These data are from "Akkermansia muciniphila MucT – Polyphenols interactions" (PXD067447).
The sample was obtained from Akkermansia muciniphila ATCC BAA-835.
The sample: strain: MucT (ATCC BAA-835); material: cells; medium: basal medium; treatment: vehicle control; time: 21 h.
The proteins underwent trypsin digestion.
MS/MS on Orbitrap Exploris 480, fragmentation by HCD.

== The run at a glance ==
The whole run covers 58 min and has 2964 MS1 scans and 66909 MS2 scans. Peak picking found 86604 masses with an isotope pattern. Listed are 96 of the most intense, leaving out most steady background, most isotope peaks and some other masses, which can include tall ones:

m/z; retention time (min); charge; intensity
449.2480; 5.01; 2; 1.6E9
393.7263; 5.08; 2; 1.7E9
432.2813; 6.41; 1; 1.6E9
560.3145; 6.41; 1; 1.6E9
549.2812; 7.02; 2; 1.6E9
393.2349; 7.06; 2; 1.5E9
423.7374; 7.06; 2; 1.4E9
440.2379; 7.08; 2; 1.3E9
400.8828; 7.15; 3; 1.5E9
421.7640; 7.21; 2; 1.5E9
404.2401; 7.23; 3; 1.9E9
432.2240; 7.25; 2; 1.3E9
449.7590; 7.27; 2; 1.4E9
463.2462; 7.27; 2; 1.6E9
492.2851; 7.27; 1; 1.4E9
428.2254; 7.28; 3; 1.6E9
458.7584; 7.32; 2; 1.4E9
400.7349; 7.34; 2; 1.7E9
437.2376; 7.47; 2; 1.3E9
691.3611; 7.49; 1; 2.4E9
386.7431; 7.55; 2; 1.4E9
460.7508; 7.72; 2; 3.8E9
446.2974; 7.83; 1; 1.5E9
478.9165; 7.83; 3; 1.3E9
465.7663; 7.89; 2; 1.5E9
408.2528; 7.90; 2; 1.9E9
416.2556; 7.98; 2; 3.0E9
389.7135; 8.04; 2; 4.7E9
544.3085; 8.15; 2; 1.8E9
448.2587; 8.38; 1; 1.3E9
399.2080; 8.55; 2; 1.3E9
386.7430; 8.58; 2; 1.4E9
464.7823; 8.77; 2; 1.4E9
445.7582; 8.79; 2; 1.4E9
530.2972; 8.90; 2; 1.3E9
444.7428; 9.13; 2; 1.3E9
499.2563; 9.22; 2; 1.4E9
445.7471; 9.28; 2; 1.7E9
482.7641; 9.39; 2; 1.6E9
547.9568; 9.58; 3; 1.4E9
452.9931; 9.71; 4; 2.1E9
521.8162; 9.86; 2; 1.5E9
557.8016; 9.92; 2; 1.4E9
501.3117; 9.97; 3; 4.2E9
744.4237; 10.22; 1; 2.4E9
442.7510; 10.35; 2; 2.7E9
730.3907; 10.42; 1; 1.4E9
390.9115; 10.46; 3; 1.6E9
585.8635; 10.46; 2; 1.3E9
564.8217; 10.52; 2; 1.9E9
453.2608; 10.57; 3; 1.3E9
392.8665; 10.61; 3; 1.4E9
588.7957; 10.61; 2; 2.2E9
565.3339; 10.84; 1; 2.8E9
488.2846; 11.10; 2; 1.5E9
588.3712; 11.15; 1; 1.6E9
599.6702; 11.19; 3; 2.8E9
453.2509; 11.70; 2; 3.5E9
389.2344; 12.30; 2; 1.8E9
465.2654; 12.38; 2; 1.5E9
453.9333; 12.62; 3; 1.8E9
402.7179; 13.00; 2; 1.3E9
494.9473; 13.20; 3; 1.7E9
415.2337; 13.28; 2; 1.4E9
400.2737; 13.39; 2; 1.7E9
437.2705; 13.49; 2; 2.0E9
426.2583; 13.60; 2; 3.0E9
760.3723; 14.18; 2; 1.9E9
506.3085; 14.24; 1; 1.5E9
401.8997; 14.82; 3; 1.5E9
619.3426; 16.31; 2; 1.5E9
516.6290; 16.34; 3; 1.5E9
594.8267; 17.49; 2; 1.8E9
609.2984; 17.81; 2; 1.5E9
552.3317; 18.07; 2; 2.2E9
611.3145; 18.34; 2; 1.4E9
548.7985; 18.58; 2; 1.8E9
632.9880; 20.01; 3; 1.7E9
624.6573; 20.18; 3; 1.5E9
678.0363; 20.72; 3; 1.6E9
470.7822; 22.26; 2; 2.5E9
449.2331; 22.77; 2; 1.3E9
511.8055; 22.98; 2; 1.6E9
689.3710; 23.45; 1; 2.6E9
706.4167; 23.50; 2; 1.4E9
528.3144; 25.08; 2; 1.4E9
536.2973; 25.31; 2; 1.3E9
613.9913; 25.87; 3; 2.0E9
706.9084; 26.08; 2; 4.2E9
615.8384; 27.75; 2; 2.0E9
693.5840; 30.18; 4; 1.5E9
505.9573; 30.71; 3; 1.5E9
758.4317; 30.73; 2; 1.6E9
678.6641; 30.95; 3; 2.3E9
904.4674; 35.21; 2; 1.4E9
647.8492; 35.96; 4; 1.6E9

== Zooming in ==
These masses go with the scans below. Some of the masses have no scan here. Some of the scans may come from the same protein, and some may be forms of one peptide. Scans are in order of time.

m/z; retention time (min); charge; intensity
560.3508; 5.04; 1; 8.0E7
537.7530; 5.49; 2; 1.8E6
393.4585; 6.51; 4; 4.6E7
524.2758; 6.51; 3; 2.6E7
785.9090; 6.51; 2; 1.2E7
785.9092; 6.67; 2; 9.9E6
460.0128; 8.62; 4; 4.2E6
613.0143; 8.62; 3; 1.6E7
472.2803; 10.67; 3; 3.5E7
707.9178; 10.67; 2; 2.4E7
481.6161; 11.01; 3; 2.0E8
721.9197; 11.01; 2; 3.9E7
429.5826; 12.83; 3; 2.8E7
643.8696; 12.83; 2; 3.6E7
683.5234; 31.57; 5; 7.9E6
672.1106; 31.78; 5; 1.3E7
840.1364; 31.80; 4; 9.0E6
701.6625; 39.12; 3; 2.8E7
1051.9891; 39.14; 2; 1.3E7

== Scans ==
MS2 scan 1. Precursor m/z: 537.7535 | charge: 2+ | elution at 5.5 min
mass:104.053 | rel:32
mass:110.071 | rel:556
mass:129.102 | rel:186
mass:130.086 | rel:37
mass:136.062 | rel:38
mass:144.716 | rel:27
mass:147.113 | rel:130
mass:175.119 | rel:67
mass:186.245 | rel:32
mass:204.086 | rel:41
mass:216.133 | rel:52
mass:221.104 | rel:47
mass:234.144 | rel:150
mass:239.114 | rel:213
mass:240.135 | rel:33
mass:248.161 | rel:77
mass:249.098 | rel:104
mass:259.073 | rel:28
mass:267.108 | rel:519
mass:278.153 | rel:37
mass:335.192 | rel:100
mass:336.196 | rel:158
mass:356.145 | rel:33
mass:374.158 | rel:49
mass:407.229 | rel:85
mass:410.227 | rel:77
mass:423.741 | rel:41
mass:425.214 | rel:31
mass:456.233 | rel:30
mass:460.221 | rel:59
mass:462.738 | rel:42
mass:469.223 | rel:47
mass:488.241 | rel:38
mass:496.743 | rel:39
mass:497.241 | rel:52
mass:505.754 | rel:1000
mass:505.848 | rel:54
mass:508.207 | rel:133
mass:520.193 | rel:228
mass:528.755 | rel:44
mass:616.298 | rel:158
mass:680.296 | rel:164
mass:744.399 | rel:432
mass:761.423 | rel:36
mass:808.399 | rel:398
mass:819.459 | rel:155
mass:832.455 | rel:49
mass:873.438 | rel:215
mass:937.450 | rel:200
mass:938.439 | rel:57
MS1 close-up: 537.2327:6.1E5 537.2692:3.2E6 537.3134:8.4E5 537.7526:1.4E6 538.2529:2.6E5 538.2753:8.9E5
Proposed peptide: HEKGEM[Oxidation]TAR
Probability correct: 99%
Source protein: Carboxyl transferase (Amuc_0201, B2UM96)
Interpreted peaks:
m/z 505.754: precursor-CH4SO++
m/z 110.071: H immonium
m/z 267.108: b2
m/z 744.399: y7-CH4SO
m/z 808.399: y7
m/z 873.438: y8-CH4SO
m/z 239.114: a2
m/z 680.296: y6
m/z 249.098: b2-H2O
m/z 175.119: y1
m/z 460.221: y8-H2O++
m/z 469.223: y8++
m/z 356.145: b6-NH3++
m/z 104.053: M immonium

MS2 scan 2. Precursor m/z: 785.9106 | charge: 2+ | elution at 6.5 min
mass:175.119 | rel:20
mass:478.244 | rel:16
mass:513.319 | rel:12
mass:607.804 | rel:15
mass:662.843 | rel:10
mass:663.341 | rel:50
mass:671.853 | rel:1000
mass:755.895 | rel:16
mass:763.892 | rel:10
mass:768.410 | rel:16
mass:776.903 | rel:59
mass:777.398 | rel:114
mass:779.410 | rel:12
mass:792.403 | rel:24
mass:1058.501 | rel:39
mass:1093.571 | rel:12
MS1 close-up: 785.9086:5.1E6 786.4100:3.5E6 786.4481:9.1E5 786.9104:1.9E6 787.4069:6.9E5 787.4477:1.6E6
Proposed peptide: IDKRHEKGEMTAR
Probability correct: 99%
Source protein: Carboxyl transferase (Amuc_0201, B2UM96)
Interpreted peaks:
m/z 671.853: y11++
m/z 777.398: precursor-NH3++
m/z 776.903: precursor-H2O++
m/z 663.341: b11++
m/z 1058.501: y9
m/z 792.403: y7
m/z 175.119: y1
m/z 478.244: y4
m/z 607.804: y10++
m/z 513.319: b4
m/z 1093.571: b9
m/z 779.410: b6
m/z 662.843: y11-H2O++

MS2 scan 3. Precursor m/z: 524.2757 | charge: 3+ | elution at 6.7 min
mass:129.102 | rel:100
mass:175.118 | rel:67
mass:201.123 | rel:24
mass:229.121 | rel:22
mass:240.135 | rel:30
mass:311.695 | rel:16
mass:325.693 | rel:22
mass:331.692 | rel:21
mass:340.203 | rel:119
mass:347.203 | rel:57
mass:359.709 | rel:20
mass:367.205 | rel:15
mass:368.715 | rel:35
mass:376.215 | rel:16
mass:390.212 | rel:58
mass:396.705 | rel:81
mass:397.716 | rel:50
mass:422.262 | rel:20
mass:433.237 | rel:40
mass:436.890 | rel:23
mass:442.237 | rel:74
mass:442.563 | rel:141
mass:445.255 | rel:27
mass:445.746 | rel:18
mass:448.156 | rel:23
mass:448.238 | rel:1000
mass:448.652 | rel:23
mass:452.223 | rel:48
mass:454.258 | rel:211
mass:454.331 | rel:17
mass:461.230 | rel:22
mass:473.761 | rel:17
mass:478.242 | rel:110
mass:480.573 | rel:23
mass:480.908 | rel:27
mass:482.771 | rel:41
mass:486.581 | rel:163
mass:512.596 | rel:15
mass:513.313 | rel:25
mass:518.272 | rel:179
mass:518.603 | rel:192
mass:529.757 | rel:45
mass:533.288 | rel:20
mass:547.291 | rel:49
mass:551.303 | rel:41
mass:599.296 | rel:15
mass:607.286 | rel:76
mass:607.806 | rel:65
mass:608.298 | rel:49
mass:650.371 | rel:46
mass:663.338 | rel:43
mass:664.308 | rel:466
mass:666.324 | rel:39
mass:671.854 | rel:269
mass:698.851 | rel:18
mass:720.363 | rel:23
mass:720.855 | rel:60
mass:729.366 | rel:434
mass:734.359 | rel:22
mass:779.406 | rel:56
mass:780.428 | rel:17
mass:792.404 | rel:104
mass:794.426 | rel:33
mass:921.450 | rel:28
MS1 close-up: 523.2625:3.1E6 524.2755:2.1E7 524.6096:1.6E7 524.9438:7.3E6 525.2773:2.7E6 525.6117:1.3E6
Same neutral mass as scan 2, at another charge and at about the same time. Shared peaks include that scan's b4, b6, b11++, y1, y4, y7, y10++ and y11++.
Proposed peptide: IDKRHEKGEMTAR
Probability correct: 99%
Source protein: Carboxyl transferase (Amuc_0201, B2UM96)
Interpreted peaks:
m/z 448.238: y11+++
m/z 664.308: y6
m/z 729.366: y12++
m/z 671.854: y11++
m/z 454.258: b7++
m/z 518.603: precursor-NH3+++
m/z 518.272: precursor-H2O+++
m/z 486.581: y12+++
m/z 478.242: y4
m/z 792.404: y7
m/z 396.705: y7++
m/z 607.286: y5
m/z 175.118: y1
m/z 607.806: y10++
m/z 720.855: y12-NH3++
m/z 390.212: b6++
m/z 347.203: y3
m/z 779.406: b6
m/z 547.291: b9++
m/z 452.223: y8-H2O++
m/z 650.371: b5
m/z 529.757: y9++
m/z 663.338: b11++
m/z 551.303: internal KRHE
m/z 482.771: b8++
m/z 921.450: y8
m/z 445.255: b7-H2O++
m/z 513.313: b4
m/z 201.123: a2
m/z 720.363: y12-H2O++
m/z 325.693: b5++
m/z 229.121: b2
m/z 461.230: y8++
m/z 422.262: internal KRH
m/z 698.851: b12++
m/z 445.746: b7-NH3++
m/z 473.761: b8-H2O++
m/z 599.296: y10-NH3++

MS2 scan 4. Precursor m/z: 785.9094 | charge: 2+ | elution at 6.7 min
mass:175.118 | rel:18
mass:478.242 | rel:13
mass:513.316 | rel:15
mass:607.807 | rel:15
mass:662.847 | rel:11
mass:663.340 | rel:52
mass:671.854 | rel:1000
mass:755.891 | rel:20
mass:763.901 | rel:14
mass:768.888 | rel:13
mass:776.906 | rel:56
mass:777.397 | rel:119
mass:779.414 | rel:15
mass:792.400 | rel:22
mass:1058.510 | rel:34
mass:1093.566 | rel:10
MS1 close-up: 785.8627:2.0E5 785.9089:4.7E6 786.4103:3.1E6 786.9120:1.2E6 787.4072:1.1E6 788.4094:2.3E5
The same neutral mass as scan 3, at another charge and at about the same time. Shared peaks include scan 3's b4, b6, b11++, y1, y4, y7, y10++ and y11++.
Proposed peptide: IDKRHEKGEMTAR
Probability correct: 99%
Source protein: Carboxyl transferase (Amuc_0201, B2UM96)
Interpreted peaks:
m/z 671.854: y11++
m/z 777.397: precursor-NH3++
m/z 776.906: precursor-H2O++
m/z 663.340: b11++
m/z 1058.510: y9
m/z 792.400: y7
m/z 175.118: y1
m/z 513.316: b4
m/z 607.807: y10++
m/z 779.414: b6
m/z 478.242: y4
m/z 662.847: y11-H2O++
m/z 1093.566: b9

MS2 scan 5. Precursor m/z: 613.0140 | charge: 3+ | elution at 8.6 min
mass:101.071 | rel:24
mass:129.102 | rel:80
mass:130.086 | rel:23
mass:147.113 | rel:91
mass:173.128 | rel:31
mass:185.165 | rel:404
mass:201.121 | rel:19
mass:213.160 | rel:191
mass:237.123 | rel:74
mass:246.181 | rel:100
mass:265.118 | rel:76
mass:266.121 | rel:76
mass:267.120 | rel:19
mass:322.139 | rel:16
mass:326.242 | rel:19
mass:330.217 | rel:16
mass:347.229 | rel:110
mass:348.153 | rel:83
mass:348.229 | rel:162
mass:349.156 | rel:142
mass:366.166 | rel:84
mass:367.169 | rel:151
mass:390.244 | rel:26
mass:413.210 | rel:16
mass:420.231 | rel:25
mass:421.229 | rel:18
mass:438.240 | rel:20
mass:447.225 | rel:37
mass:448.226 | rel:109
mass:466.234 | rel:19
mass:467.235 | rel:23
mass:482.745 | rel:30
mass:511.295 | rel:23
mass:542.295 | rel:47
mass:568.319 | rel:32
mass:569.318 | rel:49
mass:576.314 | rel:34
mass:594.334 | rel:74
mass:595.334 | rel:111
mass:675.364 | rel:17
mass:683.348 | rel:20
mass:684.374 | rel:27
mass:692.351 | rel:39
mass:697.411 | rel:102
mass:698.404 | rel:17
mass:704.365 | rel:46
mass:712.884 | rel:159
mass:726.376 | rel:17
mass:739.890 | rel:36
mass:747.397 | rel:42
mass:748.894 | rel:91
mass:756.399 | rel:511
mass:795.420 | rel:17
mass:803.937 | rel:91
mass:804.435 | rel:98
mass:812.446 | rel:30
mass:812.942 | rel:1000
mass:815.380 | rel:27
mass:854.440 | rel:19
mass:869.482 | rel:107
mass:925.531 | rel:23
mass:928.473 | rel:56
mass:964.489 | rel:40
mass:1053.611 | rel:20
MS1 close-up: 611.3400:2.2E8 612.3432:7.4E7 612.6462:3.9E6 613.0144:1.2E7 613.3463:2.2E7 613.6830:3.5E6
Proposed peptide: VILSGGQEKIDKRHEK
Probability correct: 99%
Source protein: Carboxyl transferase (Amuc_0201, B2UM96)
Interpreted peaks:
m/z 812.942: y14++
m/z 756.399: y13++
m/z 185.165: a2
m/z 213.160: b2
m/z 712.884: y12++
m/z 869.482: y15++
m/z 697.411: y5
m/z 804.435: y14-NH3++
m/z 803.937: y14-H2O++
m/z 147.113: y1
m/z 129.102: y1-H2O
m/z 569.318: y4
m/z 542.295: y14+++
m/z 704.365: y12-NH3++
m/z 747.397: y13-H2O++
m/z 173.128: internal LS-CO
m/z 812.446: y6
m/z 684.374: y11++
m/z 101.071: Q immonium
m/z 130.086: y1-NH3
m/z 925.531: y7
m/z 1053.611: y8
m/z 326.242: b3
m/z 201.121: internal LS
m/z 795.420: y6-NH3
m/z 675.364: y11-H2O++
m/z 413.210: y3

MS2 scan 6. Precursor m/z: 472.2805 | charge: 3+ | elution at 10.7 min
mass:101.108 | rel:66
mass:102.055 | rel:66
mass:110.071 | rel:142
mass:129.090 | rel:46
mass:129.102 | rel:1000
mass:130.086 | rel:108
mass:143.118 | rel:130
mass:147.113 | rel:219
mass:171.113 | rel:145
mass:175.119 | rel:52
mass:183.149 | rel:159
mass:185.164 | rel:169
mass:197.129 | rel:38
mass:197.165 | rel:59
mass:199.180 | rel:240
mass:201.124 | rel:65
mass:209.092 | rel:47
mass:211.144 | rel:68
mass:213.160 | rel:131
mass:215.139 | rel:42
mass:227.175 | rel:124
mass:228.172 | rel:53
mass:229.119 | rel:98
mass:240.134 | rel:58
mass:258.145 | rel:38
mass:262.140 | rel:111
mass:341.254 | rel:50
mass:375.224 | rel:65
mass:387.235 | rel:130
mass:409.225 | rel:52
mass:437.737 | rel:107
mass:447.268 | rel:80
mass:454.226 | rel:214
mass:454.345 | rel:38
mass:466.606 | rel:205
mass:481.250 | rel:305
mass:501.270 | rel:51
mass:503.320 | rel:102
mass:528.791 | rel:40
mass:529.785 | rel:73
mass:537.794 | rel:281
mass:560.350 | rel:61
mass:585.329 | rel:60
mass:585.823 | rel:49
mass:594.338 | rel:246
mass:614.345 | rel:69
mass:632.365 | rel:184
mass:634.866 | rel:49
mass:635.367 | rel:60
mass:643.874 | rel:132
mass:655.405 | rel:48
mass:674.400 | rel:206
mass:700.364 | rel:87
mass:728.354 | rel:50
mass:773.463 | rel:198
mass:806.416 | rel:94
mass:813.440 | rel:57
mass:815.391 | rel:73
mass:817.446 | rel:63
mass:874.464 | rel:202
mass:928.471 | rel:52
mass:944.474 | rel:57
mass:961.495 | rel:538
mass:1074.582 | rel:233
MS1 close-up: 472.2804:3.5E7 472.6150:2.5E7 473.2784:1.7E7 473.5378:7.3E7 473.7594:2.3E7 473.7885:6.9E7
Proposed peptide: KVILSGGQEKIDK
Probability correct: 99%
Source protein: Carboxyl transferase (Amuc_0201, B2UM96)
Interpreted peaks:
m/z 129.102: y1-H2O
m/z 961.495: y9
m/z 481.250: y9++
m/z 537.794: y10++
m/z 594.338: y11++
m/z 199.180: internal IL-CO
m/z 1074.582: y10
m/z 147.113: y1
m/z 466.606: precursor-NH3+++
m/z 874.464: y8
m/z 632.365: y5
m/z 185.164: internal VI-CO
m/z 643.874: y12++
m/z 213.160: internal VI
m/z 227.175: internal IL
m/z 262.140: y2
m/z 130.086: y1-NH3
m/z 437.737: y8++
m/z 503.320: y4
m/z 229.119: internal ID
m/z 614.345: y5-H2O
m/z 211.144: b2-NH3
m/z 101.108: a1
m/z 102.055: E immonium
m/z 375.224: y3
m/z 201.124: internal LS
m/z 817.446: y7
m/z 585.329: y11-H2O++
m/z 635.367: y12-NH3++
m/z 240.134: internal EK-H2O
m/z 944.474: y9-NH3
m/z 228.172: b2
m/z 409.225: y7++
m/z 341.254: b3
m/z 585.823: y11-NH3++
m/z 634.866: b12++
m/z 655.405: b7
m/z 528.791: y10-H2O++
m/z 258.145: internal EK
m/z 454.345: b4
Probable second peptide in the scan: AVVNLSGRK/2 at m/z 472.29, with b2 171.113, y4 447.268, y5 560.350, y6 674.400, y7 773.463

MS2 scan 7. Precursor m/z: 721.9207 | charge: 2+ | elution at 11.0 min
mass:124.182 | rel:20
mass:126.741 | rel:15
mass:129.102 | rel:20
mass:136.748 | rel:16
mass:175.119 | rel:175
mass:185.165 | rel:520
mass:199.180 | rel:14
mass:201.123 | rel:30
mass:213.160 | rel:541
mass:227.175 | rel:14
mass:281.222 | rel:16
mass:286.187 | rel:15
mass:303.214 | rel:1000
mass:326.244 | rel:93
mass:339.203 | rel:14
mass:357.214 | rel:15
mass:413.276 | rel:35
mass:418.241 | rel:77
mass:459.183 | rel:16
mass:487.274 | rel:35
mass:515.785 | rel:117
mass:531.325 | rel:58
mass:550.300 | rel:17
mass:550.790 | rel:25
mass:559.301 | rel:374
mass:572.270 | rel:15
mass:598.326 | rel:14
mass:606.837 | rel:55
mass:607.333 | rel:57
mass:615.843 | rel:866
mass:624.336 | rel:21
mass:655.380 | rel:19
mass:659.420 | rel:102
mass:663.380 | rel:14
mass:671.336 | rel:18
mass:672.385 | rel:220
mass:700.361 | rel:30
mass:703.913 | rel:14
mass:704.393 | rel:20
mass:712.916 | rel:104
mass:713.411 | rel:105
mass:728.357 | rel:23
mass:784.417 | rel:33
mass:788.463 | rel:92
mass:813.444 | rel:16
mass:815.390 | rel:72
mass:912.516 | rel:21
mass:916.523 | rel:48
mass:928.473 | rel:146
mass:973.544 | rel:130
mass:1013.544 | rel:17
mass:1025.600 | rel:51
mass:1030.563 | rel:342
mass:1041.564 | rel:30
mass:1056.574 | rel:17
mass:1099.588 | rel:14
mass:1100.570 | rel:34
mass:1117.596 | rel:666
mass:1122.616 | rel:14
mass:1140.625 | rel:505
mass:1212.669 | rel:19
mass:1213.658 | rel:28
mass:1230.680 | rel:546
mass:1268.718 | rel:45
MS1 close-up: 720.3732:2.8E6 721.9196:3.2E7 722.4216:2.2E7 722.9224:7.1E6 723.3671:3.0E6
Relative to scan 5, the neutral mass is about 394.19 Da lighter. The peaks in common include scan 5's b2 and b3. Moved by the same mass, divided by the ion's charge: scan 5's y4 to 175.119 (y1 here), y5 to 303.214 (y2 here), y7 to 531.325 (y4 here), y8 to 659.420 (y5 here), y11++ to 487.274 (y8++ here).
Proposed peptide: VILSGGQEKIDKR
Probability correct: 99%
Source protein: Carboxyl transferase (Amuc_0201, B2UM96)
Interpreted peaks:
m/z 303.214: y2
m/z 615.843: y11++
m/z 1117.596: y10
m/z 1230.680: y11
m/z 213.160: b2
m/z 185.165: a2
m/z 1140.625: b11
m/z 559.301: y10++
m/z 1030.563: y9
m/z 672.385: y12++
m/z 175.119: y1
m/z 973.544: y8
m/z 515.785: y9++
m/z 713.411: precursor-NH3++
m/z 712.916: precursor-H2O++
m/z 659.420: y5
m/z 326.244: b3
m/z 788.463: y6
m/z 418.241: y3
m/z 531.325: y4
m/z 607.333: y11-NH3++
m/z 606.837: y11-H2O++
m/z 1025.600: b10
m/z 916.523: y7
m/z 1268.718: b12
m/z 487.274: y8++
m/z 413.276: b4
m/z 1100.570: y10-NH3
m/z 784.417: b8
m/z 201.123: internal LS
m/z 1213.658: y11-NH3
m/z 550.790: y10-NH3++
m/z 912.516: b9
m/z 1212.669: y11-H2O
m/z 655.380: b7
m/z 550.300: y10-H2O++
m/z 1013.544: y9-NH3
m/z 357.214: internal KID
m/z 286.187: y2-NH3
m/z 1099.588: y10-H2O
m/z 199.180: internal IL-CO
m/z 227.175: internal IL
m/z 663.380: y12-H2O++
m/z 1122.616: b11-H2O

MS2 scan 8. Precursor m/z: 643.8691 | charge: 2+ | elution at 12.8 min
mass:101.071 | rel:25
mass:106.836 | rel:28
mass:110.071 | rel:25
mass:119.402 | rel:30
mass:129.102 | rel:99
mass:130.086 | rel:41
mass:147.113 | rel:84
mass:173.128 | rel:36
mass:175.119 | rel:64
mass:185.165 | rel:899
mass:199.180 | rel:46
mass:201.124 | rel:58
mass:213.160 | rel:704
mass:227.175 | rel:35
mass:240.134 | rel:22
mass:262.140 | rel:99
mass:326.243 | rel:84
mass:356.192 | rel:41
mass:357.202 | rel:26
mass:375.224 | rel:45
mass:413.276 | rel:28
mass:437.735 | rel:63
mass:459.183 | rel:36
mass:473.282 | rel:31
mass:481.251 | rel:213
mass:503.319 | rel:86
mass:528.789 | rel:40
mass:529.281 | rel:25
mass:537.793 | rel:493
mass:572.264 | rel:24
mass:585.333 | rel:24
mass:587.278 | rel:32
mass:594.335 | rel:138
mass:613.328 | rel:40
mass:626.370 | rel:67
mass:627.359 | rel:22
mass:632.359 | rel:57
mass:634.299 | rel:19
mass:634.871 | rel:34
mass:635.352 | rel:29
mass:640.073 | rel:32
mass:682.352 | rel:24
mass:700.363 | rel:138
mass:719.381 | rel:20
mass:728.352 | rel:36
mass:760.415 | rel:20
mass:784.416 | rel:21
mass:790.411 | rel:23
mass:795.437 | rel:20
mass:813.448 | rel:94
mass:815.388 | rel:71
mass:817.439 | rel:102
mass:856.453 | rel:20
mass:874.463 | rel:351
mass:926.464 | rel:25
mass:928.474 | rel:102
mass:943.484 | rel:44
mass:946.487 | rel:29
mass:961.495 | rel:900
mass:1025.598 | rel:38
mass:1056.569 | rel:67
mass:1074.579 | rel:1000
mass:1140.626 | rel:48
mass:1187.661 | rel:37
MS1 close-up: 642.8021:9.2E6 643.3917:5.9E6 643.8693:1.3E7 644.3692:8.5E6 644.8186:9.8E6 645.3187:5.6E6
Against scan 6, this peptide measures about 128.10 Da lighter. Shared peaks include scan 6's y7, y8, y8++, y9, y9++, y10, y10++ and y11++. Shifted by that mass: that scan's b3 to 213.160 (b2 here), b4 to 326.243 (b3 here).
Proposed peptide: VILSGGQEKIDK
Probability correct: 99%
Source protein: Carboxyl transferase (Amuc_0201, B2UM96)
Interpreted peaks:
m/z 1074.579: y10
m/z 961.495: y9
m/z 185.165: a2
m/z 213.160: b2
m/z 537.793: y10++
m/z 874.463: y8
m/z 481.251: y9++
m/z 594.335: y11++
m/z 817.439: y7
m/z 262.140: y2
m/z 129.102: y1-H2O
m/z 503.319: y4
m/z 326.243: b3
m/z 147.113: y1
m/z 1056.569: y10-H2O
m/z 437.735: y8++
m/z 201.124: internal LS
m/z 632.359: y5
m/z 1140.626: b11
m/z 199.180: internal IL-CO
m/z 375.224: y3
m/z 943.484: y9-H2O
m/z 130.086: y1-NH3
m/z 528.789: y10-H2O++
m/z 1025.598: b10
m/z 1187.661: y11
m/z 173.128: internal LS-CO
m/z 227.175: internal IL
m/z 635.352: precursor-NH3++
m/z 413.276: b4
m/z 529.281: y10-NH3++
m/z 101.071: Q immonium
m/z 585.333: y11-H2O++
m/z 784.416: b8
m/z 856.453: y8-H2O
m/z 760.415: y6

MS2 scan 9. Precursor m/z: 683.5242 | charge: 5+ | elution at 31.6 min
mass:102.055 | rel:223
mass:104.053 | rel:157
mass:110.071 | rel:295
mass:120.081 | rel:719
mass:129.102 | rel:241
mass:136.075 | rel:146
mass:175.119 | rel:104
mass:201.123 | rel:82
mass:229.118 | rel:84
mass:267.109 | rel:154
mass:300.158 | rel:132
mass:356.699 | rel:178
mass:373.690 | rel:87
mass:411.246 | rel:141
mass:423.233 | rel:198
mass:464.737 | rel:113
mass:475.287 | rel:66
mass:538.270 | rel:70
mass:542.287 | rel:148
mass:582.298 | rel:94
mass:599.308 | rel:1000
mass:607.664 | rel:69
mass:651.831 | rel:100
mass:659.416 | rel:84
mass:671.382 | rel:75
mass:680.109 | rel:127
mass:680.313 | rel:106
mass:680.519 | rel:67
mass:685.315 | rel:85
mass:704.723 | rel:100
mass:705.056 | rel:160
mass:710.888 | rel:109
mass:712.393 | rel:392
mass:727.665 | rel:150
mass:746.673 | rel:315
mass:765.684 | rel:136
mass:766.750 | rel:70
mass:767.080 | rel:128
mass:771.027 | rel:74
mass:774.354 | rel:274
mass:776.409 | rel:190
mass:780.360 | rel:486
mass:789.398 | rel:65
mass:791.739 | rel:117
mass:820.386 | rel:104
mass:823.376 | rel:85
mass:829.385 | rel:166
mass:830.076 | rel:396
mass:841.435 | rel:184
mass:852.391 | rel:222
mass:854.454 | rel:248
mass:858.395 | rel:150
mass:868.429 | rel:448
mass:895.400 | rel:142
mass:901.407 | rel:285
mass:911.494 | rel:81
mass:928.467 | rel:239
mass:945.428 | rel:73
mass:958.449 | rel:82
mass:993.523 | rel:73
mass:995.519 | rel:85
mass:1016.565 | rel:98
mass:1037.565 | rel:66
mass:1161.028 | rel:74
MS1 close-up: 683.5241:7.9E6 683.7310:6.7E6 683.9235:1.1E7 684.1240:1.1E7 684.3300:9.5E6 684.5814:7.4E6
Proposed peptide: HEKGEMTARDRMGYLFEEGTFSEIGMHVR
Probability correct: 90%
Source protein: Carboxyl transferase (Amuc_0201, B2UM96)
Interpreted peaks:
m/z 599.308: y5
m/z 120.081: F immonium
m/z 780.360: b20+++
m/z 712.393: y6
m/z 746.673: b19+++
m/z 110.071: H immonium
m/z 901.407: b23+++
m/z 928.467: y8
m/z 102.055: E immonium
m/z 841.435: y7
m/z 356.699: y6++
m/z 829.385: b21+++
m/z 104.053: M immonium
m/z 267.109: b2
m/z 727.665: b18+++
m/z 858.395: b22+++
m/z 542.287: y4
m/z 136.075: Y immonium
m/z 411.246: y3
m/z 300.158: y5++
m/z 464.737: y8++
m/z 175.119: y1
m/z 1161.028: b20-H2O++
m/z 538.270: y9++

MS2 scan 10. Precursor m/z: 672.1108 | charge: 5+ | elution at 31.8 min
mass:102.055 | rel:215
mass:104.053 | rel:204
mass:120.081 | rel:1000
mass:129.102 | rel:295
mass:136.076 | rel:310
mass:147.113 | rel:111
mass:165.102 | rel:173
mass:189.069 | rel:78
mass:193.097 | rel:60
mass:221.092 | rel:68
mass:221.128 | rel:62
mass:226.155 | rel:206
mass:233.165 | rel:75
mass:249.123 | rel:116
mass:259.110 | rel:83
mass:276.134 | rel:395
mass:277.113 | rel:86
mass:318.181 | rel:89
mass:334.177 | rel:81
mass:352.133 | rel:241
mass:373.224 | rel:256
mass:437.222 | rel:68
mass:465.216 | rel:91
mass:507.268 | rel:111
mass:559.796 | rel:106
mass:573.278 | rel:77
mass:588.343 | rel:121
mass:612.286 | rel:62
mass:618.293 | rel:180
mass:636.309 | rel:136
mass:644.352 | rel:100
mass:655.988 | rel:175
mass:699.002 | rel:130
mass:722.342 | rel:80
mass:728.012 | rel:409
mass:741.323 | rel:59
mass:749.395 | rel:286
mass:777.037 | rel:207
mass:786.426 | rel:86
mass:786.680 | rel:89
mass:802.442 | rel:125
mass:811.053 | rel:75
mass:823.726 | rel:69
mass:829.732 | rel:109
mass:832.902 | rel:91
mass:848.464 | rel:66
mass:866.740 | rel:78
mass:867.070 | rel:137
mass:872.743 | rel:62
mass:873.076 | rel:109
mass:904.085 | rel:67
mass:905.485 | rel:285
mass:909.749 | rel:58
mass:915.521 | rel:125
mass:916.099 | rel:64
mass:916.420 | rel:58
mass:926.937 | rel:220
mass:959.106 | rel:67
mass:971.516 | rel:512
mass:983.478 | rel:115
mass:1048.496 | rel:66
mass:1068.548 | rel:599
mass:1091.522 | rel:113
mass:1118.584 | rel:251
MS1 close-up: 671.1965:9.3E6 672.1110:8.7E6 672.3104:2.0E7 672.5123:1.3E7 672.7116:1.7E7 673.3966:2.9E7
Proposed peptide: MGYLFEEGTFSEIGMHVRHNCHNFGMGKK
Probability correct: 99%
Source protein: Carboxyl transferase (Amuc_0201, B2UM96)
Interpreted peaks:
m/z 120.081: F immonium
m/z 728.012: y19+++
m/z 136.076: Y immonium
m/z 129.102: y1-H2O
m/z 352.133: b3
m/z 926.937: y16++
m/z 102.055: E immonium
m/z 777.037: y20+++
m/z 104.053: M immonium
m/z 618.293: y16+++
m/z 655.988: y17+++
m/z 699.002: y18+++
m/z 983.478: y17++
m/z 1091.522: y19++
m/z 147.113: y1
m/z 829.732: y22+++
m/z 873.076: y23+++ isotope
m/z 465.216: b4
m/z 832.902: y14++
m/z 334.177: internal GYL
m/z 189.069: b2
m/z 437.222: a4
m/z 872.743: y23+++
m/z 612.286: b5
m/z 741.323: b6
Probable second peptide in the scan: FQYGVLEGQFR/2 at m/z 672.34, with b2 276.134, y4 507.268, y5 636.309, y6 749.395, y7 848.464, y8 905.485, y9 1068.548

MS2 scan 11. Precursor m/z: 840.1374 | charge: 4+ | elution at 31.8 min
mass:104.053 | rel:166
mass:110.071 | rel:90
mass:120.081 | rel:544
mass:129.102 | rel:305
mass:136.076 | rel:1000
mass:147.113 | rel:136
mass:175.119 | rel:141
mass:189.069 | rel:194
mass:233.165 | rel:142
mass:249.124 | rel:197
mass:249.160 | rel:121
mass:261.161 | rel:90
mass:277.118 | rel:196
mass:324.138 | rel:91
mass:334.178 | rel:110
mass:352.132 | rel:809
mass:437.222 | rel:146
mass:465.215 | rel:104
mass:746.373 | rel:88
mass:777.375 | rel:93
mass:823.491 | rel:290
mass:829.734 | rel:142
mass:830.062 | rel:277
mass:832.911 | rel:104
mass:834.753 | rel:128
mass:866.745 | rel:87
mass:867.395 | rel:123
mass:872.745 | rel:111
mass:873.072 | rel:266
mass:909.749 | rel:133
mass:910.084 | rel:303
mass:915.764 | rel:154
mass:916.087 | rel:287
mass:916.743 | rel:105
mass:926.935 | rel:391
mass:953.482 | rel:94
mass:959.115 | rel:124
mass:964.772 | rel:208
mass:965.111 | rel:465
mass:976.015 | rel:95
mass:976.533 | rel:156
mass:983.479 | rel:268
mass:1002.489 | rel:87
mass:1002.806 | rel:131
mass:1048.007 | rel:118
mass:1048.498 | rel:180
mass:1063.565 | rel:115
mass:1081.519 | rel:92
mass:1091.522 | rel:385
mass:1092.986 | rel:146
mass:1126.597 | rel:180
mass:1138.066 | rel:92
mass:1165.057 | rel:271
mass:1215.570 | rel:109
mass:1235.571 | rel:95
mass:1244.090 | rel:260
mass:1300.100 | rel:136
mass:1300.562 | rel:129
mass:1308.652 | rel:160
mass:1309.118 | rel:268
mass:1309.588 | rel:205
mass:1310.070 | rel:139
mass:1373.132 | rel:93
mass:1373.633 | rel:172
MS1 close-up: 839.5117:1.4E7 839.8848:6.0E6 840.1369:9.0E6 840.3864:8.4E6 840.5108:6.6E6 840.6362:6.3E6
Proposed peptide: MGYLFEEGTFSEIGMHVRHNCHNFGMGKK as its M+1 isotope
Probability correct: 99%
Source protein: Carboxyl transferase (Amuc_0201, B2UM96)
Interpreted peaks:
m/z 136.076: Y immonium
m/z 352.132: b3
m/z 120.081: F immonium
m/z 965.111: y25+++ isotope
m/z 926.935: y16++
m/z 1091.522: y19++
m/z 129.102: y1-H2O
m/z 830.062: y22+++ isotope
m/z 1165.057: y20++
m/z 983.479: y17++
m/z 873.072: y23+++ isotope
m/z 1244.090: y22++
m/z 964.772: y25+++
m/z 249.124: internal TF
m/z 277.118: internal FE
m/z 189.069: b2
m/z 1373.633: y24++ isotope
m/z 104.053: M immonium
m/z 915.764: y24+++
m/z 437.222: a4
m/z 829.734: y22+++
m/z 233.165: internal LF-CO
m/z 147.113: y1
m/z 1300.100: y23-NH3++
m/z 1048.007: y18++
m/z 872.745: y23+++
m/z 334.178: y6++
m/z 1215.570: y21++
m/z 465.215: b4
m/z 832.911: y14++
m/z 1235.571: y22-NH3++
m/z 1373.132: y24++
m/z 324.138: a3
m/z 110.071: H immonium
m/z 261.161: internal LF
m/z 1002.489: y26+++

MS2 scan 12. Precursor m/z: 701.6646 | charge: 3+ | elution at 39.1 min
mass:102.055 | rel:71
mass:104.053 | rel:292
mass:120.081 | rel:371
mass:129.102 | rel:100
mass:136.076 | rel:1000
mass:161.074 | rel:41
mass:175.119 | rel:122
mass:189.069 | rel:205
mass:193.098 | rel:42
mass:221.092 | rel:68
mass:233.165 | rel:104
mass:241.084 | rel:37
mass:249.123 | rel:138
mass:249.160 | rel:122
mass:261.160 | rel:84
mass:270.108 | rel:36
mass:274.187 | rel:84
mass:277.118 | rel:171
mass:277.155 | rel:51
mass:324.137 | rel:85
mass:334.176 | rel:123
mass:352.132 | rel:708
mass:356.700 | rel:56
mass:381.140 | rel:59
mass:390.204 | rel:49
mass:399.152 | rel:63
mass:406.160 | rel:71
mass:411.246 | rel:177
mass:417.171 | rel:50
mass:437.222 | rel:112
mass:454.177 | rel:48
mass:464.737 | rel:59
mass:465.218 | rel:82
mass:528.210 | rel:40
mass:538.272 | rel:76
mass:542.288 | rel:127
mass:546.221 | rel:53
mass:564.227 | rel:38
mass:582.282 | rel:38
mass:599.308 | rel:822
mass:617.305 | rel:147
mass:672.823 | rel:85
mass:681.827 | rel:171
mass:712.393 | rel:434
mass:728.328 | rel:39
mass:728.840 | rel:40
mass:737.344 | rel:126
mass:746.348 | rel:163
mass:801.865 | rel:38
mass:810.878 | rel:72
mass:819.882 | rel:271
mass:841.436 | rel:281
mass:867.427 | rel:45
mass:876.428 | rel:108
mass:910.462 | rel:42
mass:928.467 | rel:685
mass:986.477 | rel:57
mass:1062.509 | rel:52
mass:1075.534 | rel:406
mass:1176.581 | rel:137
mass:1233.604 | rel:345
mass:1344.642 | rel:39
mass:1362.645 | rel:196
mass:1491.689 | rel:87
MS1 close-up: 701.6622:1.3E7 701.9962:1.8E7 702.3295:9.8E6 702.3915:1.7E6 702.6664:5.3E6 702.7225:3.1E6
Relative to scan 10, the neutral mass is about 1253.55 Da lighter. The peaks in common include scan 10's b2, b3 and b4. Shifted by that mass, divided by the ion's charge: scan 10's y17++ to 356.700 (y6++ here).
Proposed peptide: MGYLFEEGTFSEIGMHVR
Probability correct: 99%
Source protein: Carboxyl transferase (Amuc_0201, B2UM96)
Interpreted peaks:
m/z 136.076: Y immonium
m/z 599.308: y5
m/z 352.132: b3
m/z 928.467: y8
m/z 712.393: y6
m/z 1075.534: y9
m/z 120.081: F immonium
m/z 1233.604: y11
m/z 104.053: M immonium
m/z 841.436: y7
m/z 819.882: y14++
m/z 189.069: b2
m/z 1362.645: y12
m/z 411.246: y3
m/z 277.118: internal FE
m/z 681.827: y12++
m/z 746.348: y13++
m/z 617.305: y11++
m/z 249.123: internal TF
m/z 1176.581: y10
m/z 542.288: y4
m/z 737.344: y13-H2O++
m/z 334.176: internal GYL
m/z 175.119: y1
m/z 249.160: internal YL-CO
m/z 437.222: a4
m/z 876.428: y15++
m/z 233.165: internal LF-CO
m/z 1491.689: y13
m/z 672.823: y12-H2O++
m/z 324.137: a3
m/z 261.160: internal LF
m/z 274.187: y2
m/z 465.218: b4
m/z 538.272: y9++
m/z 810.878: y14-H2O++
m/z 102.055: E immonium
m/z 406.160: internal FEE
m/z 221.092: internal GY
m/z 464.737: y8++
m/z 356.700: y6++
m/z 277.155: internal YL
m/z 390.204: internal LFE
m/z 867.427: y15-H2O++
m/z 910.462: y8-H2O
m/z 193.098: internal GY-CO
m/z 161.074: a2
m/z 1344.642: y12-H2O
m/z 582.282: y5-NH3

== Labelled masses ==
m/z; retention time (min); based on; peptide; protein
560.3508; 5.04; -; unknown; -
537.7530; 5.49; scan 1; HEKGEM[Oxidation]TAR; Carboxyl transferase (B2UM96)
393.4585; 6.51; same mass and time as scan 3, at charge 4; IDKRHEKGEMTAR; Carboxyl transferase (B2UM96)
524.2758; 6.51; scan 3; IDKRHEKGEMTAR; Carboxyl transferase (B2UM96)
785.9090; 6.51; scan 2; IDKRHEKGEMTAR; Carboxyl transferase (B2UM96)
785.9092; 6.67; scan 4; IDKRHEKGEMTAR; Carboxyl transferase (B2UM96)
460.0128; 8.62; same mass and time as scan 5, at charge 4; VILSGGQEKIDKRHEK; Carboxyl transferase (B2UM96)
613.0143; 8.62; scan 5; VILSGGQEKIDKRHEK; Carboxyl transferase (B2UM96)
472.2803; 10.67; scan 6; KVILSGGQEKIDK; Carboxyl transferase (B2UM96)
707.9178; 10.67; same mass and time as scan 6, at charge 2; KVILSGGQEKIDK; Carboxyl transferase (B2UM96)
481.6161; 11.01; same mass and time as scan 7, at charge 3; VILSGGQEKIDKR; Carboxyl transferase (B2UM96)
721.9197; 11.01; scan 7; VILSGGQEKIDKR; Carboxyl transferase (B2UM96)
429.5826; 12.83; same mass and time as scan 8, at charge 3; VILSGGQEKIDK; Carboxyl transferase (B2UM96)
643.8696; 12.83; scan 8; VILSGGQEKIDK; Carboxyl transferase (B2UM96)
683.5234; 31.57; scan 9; HEKGEMTARDRMGYLFEEGTFSEIGMHVR; Carboxyl transferase (B2UM96)
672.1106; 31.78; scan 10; MGYLFEEGTFSEIGMHVRHNCHNFGMGKK; Carboxyl transferase (B2UM96)
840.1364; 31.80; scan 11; MGYLFEEGTFSEIGMHVRHNCHNFGMGKK as its M+1 isotope; Carboxyl transferase (B2UM96)
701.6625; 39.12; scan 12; MGYLFEEGTFSEIGMHVR; Carboxyl transferase (B2UM96)
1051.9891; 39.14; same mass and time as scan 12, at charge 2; MGYLFEEGTFSEIGMHVR; Carboxyl transferase (B2UM96)

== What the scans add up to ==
- Scans 1, 2, 3, 4, 5, 6, 7, 8, 9, 10, 11 and 12: 9 peptides of Carboxyl transferase (Amuc_0201, B2UM96). These scans cover residues 17-70 of its 521 residues.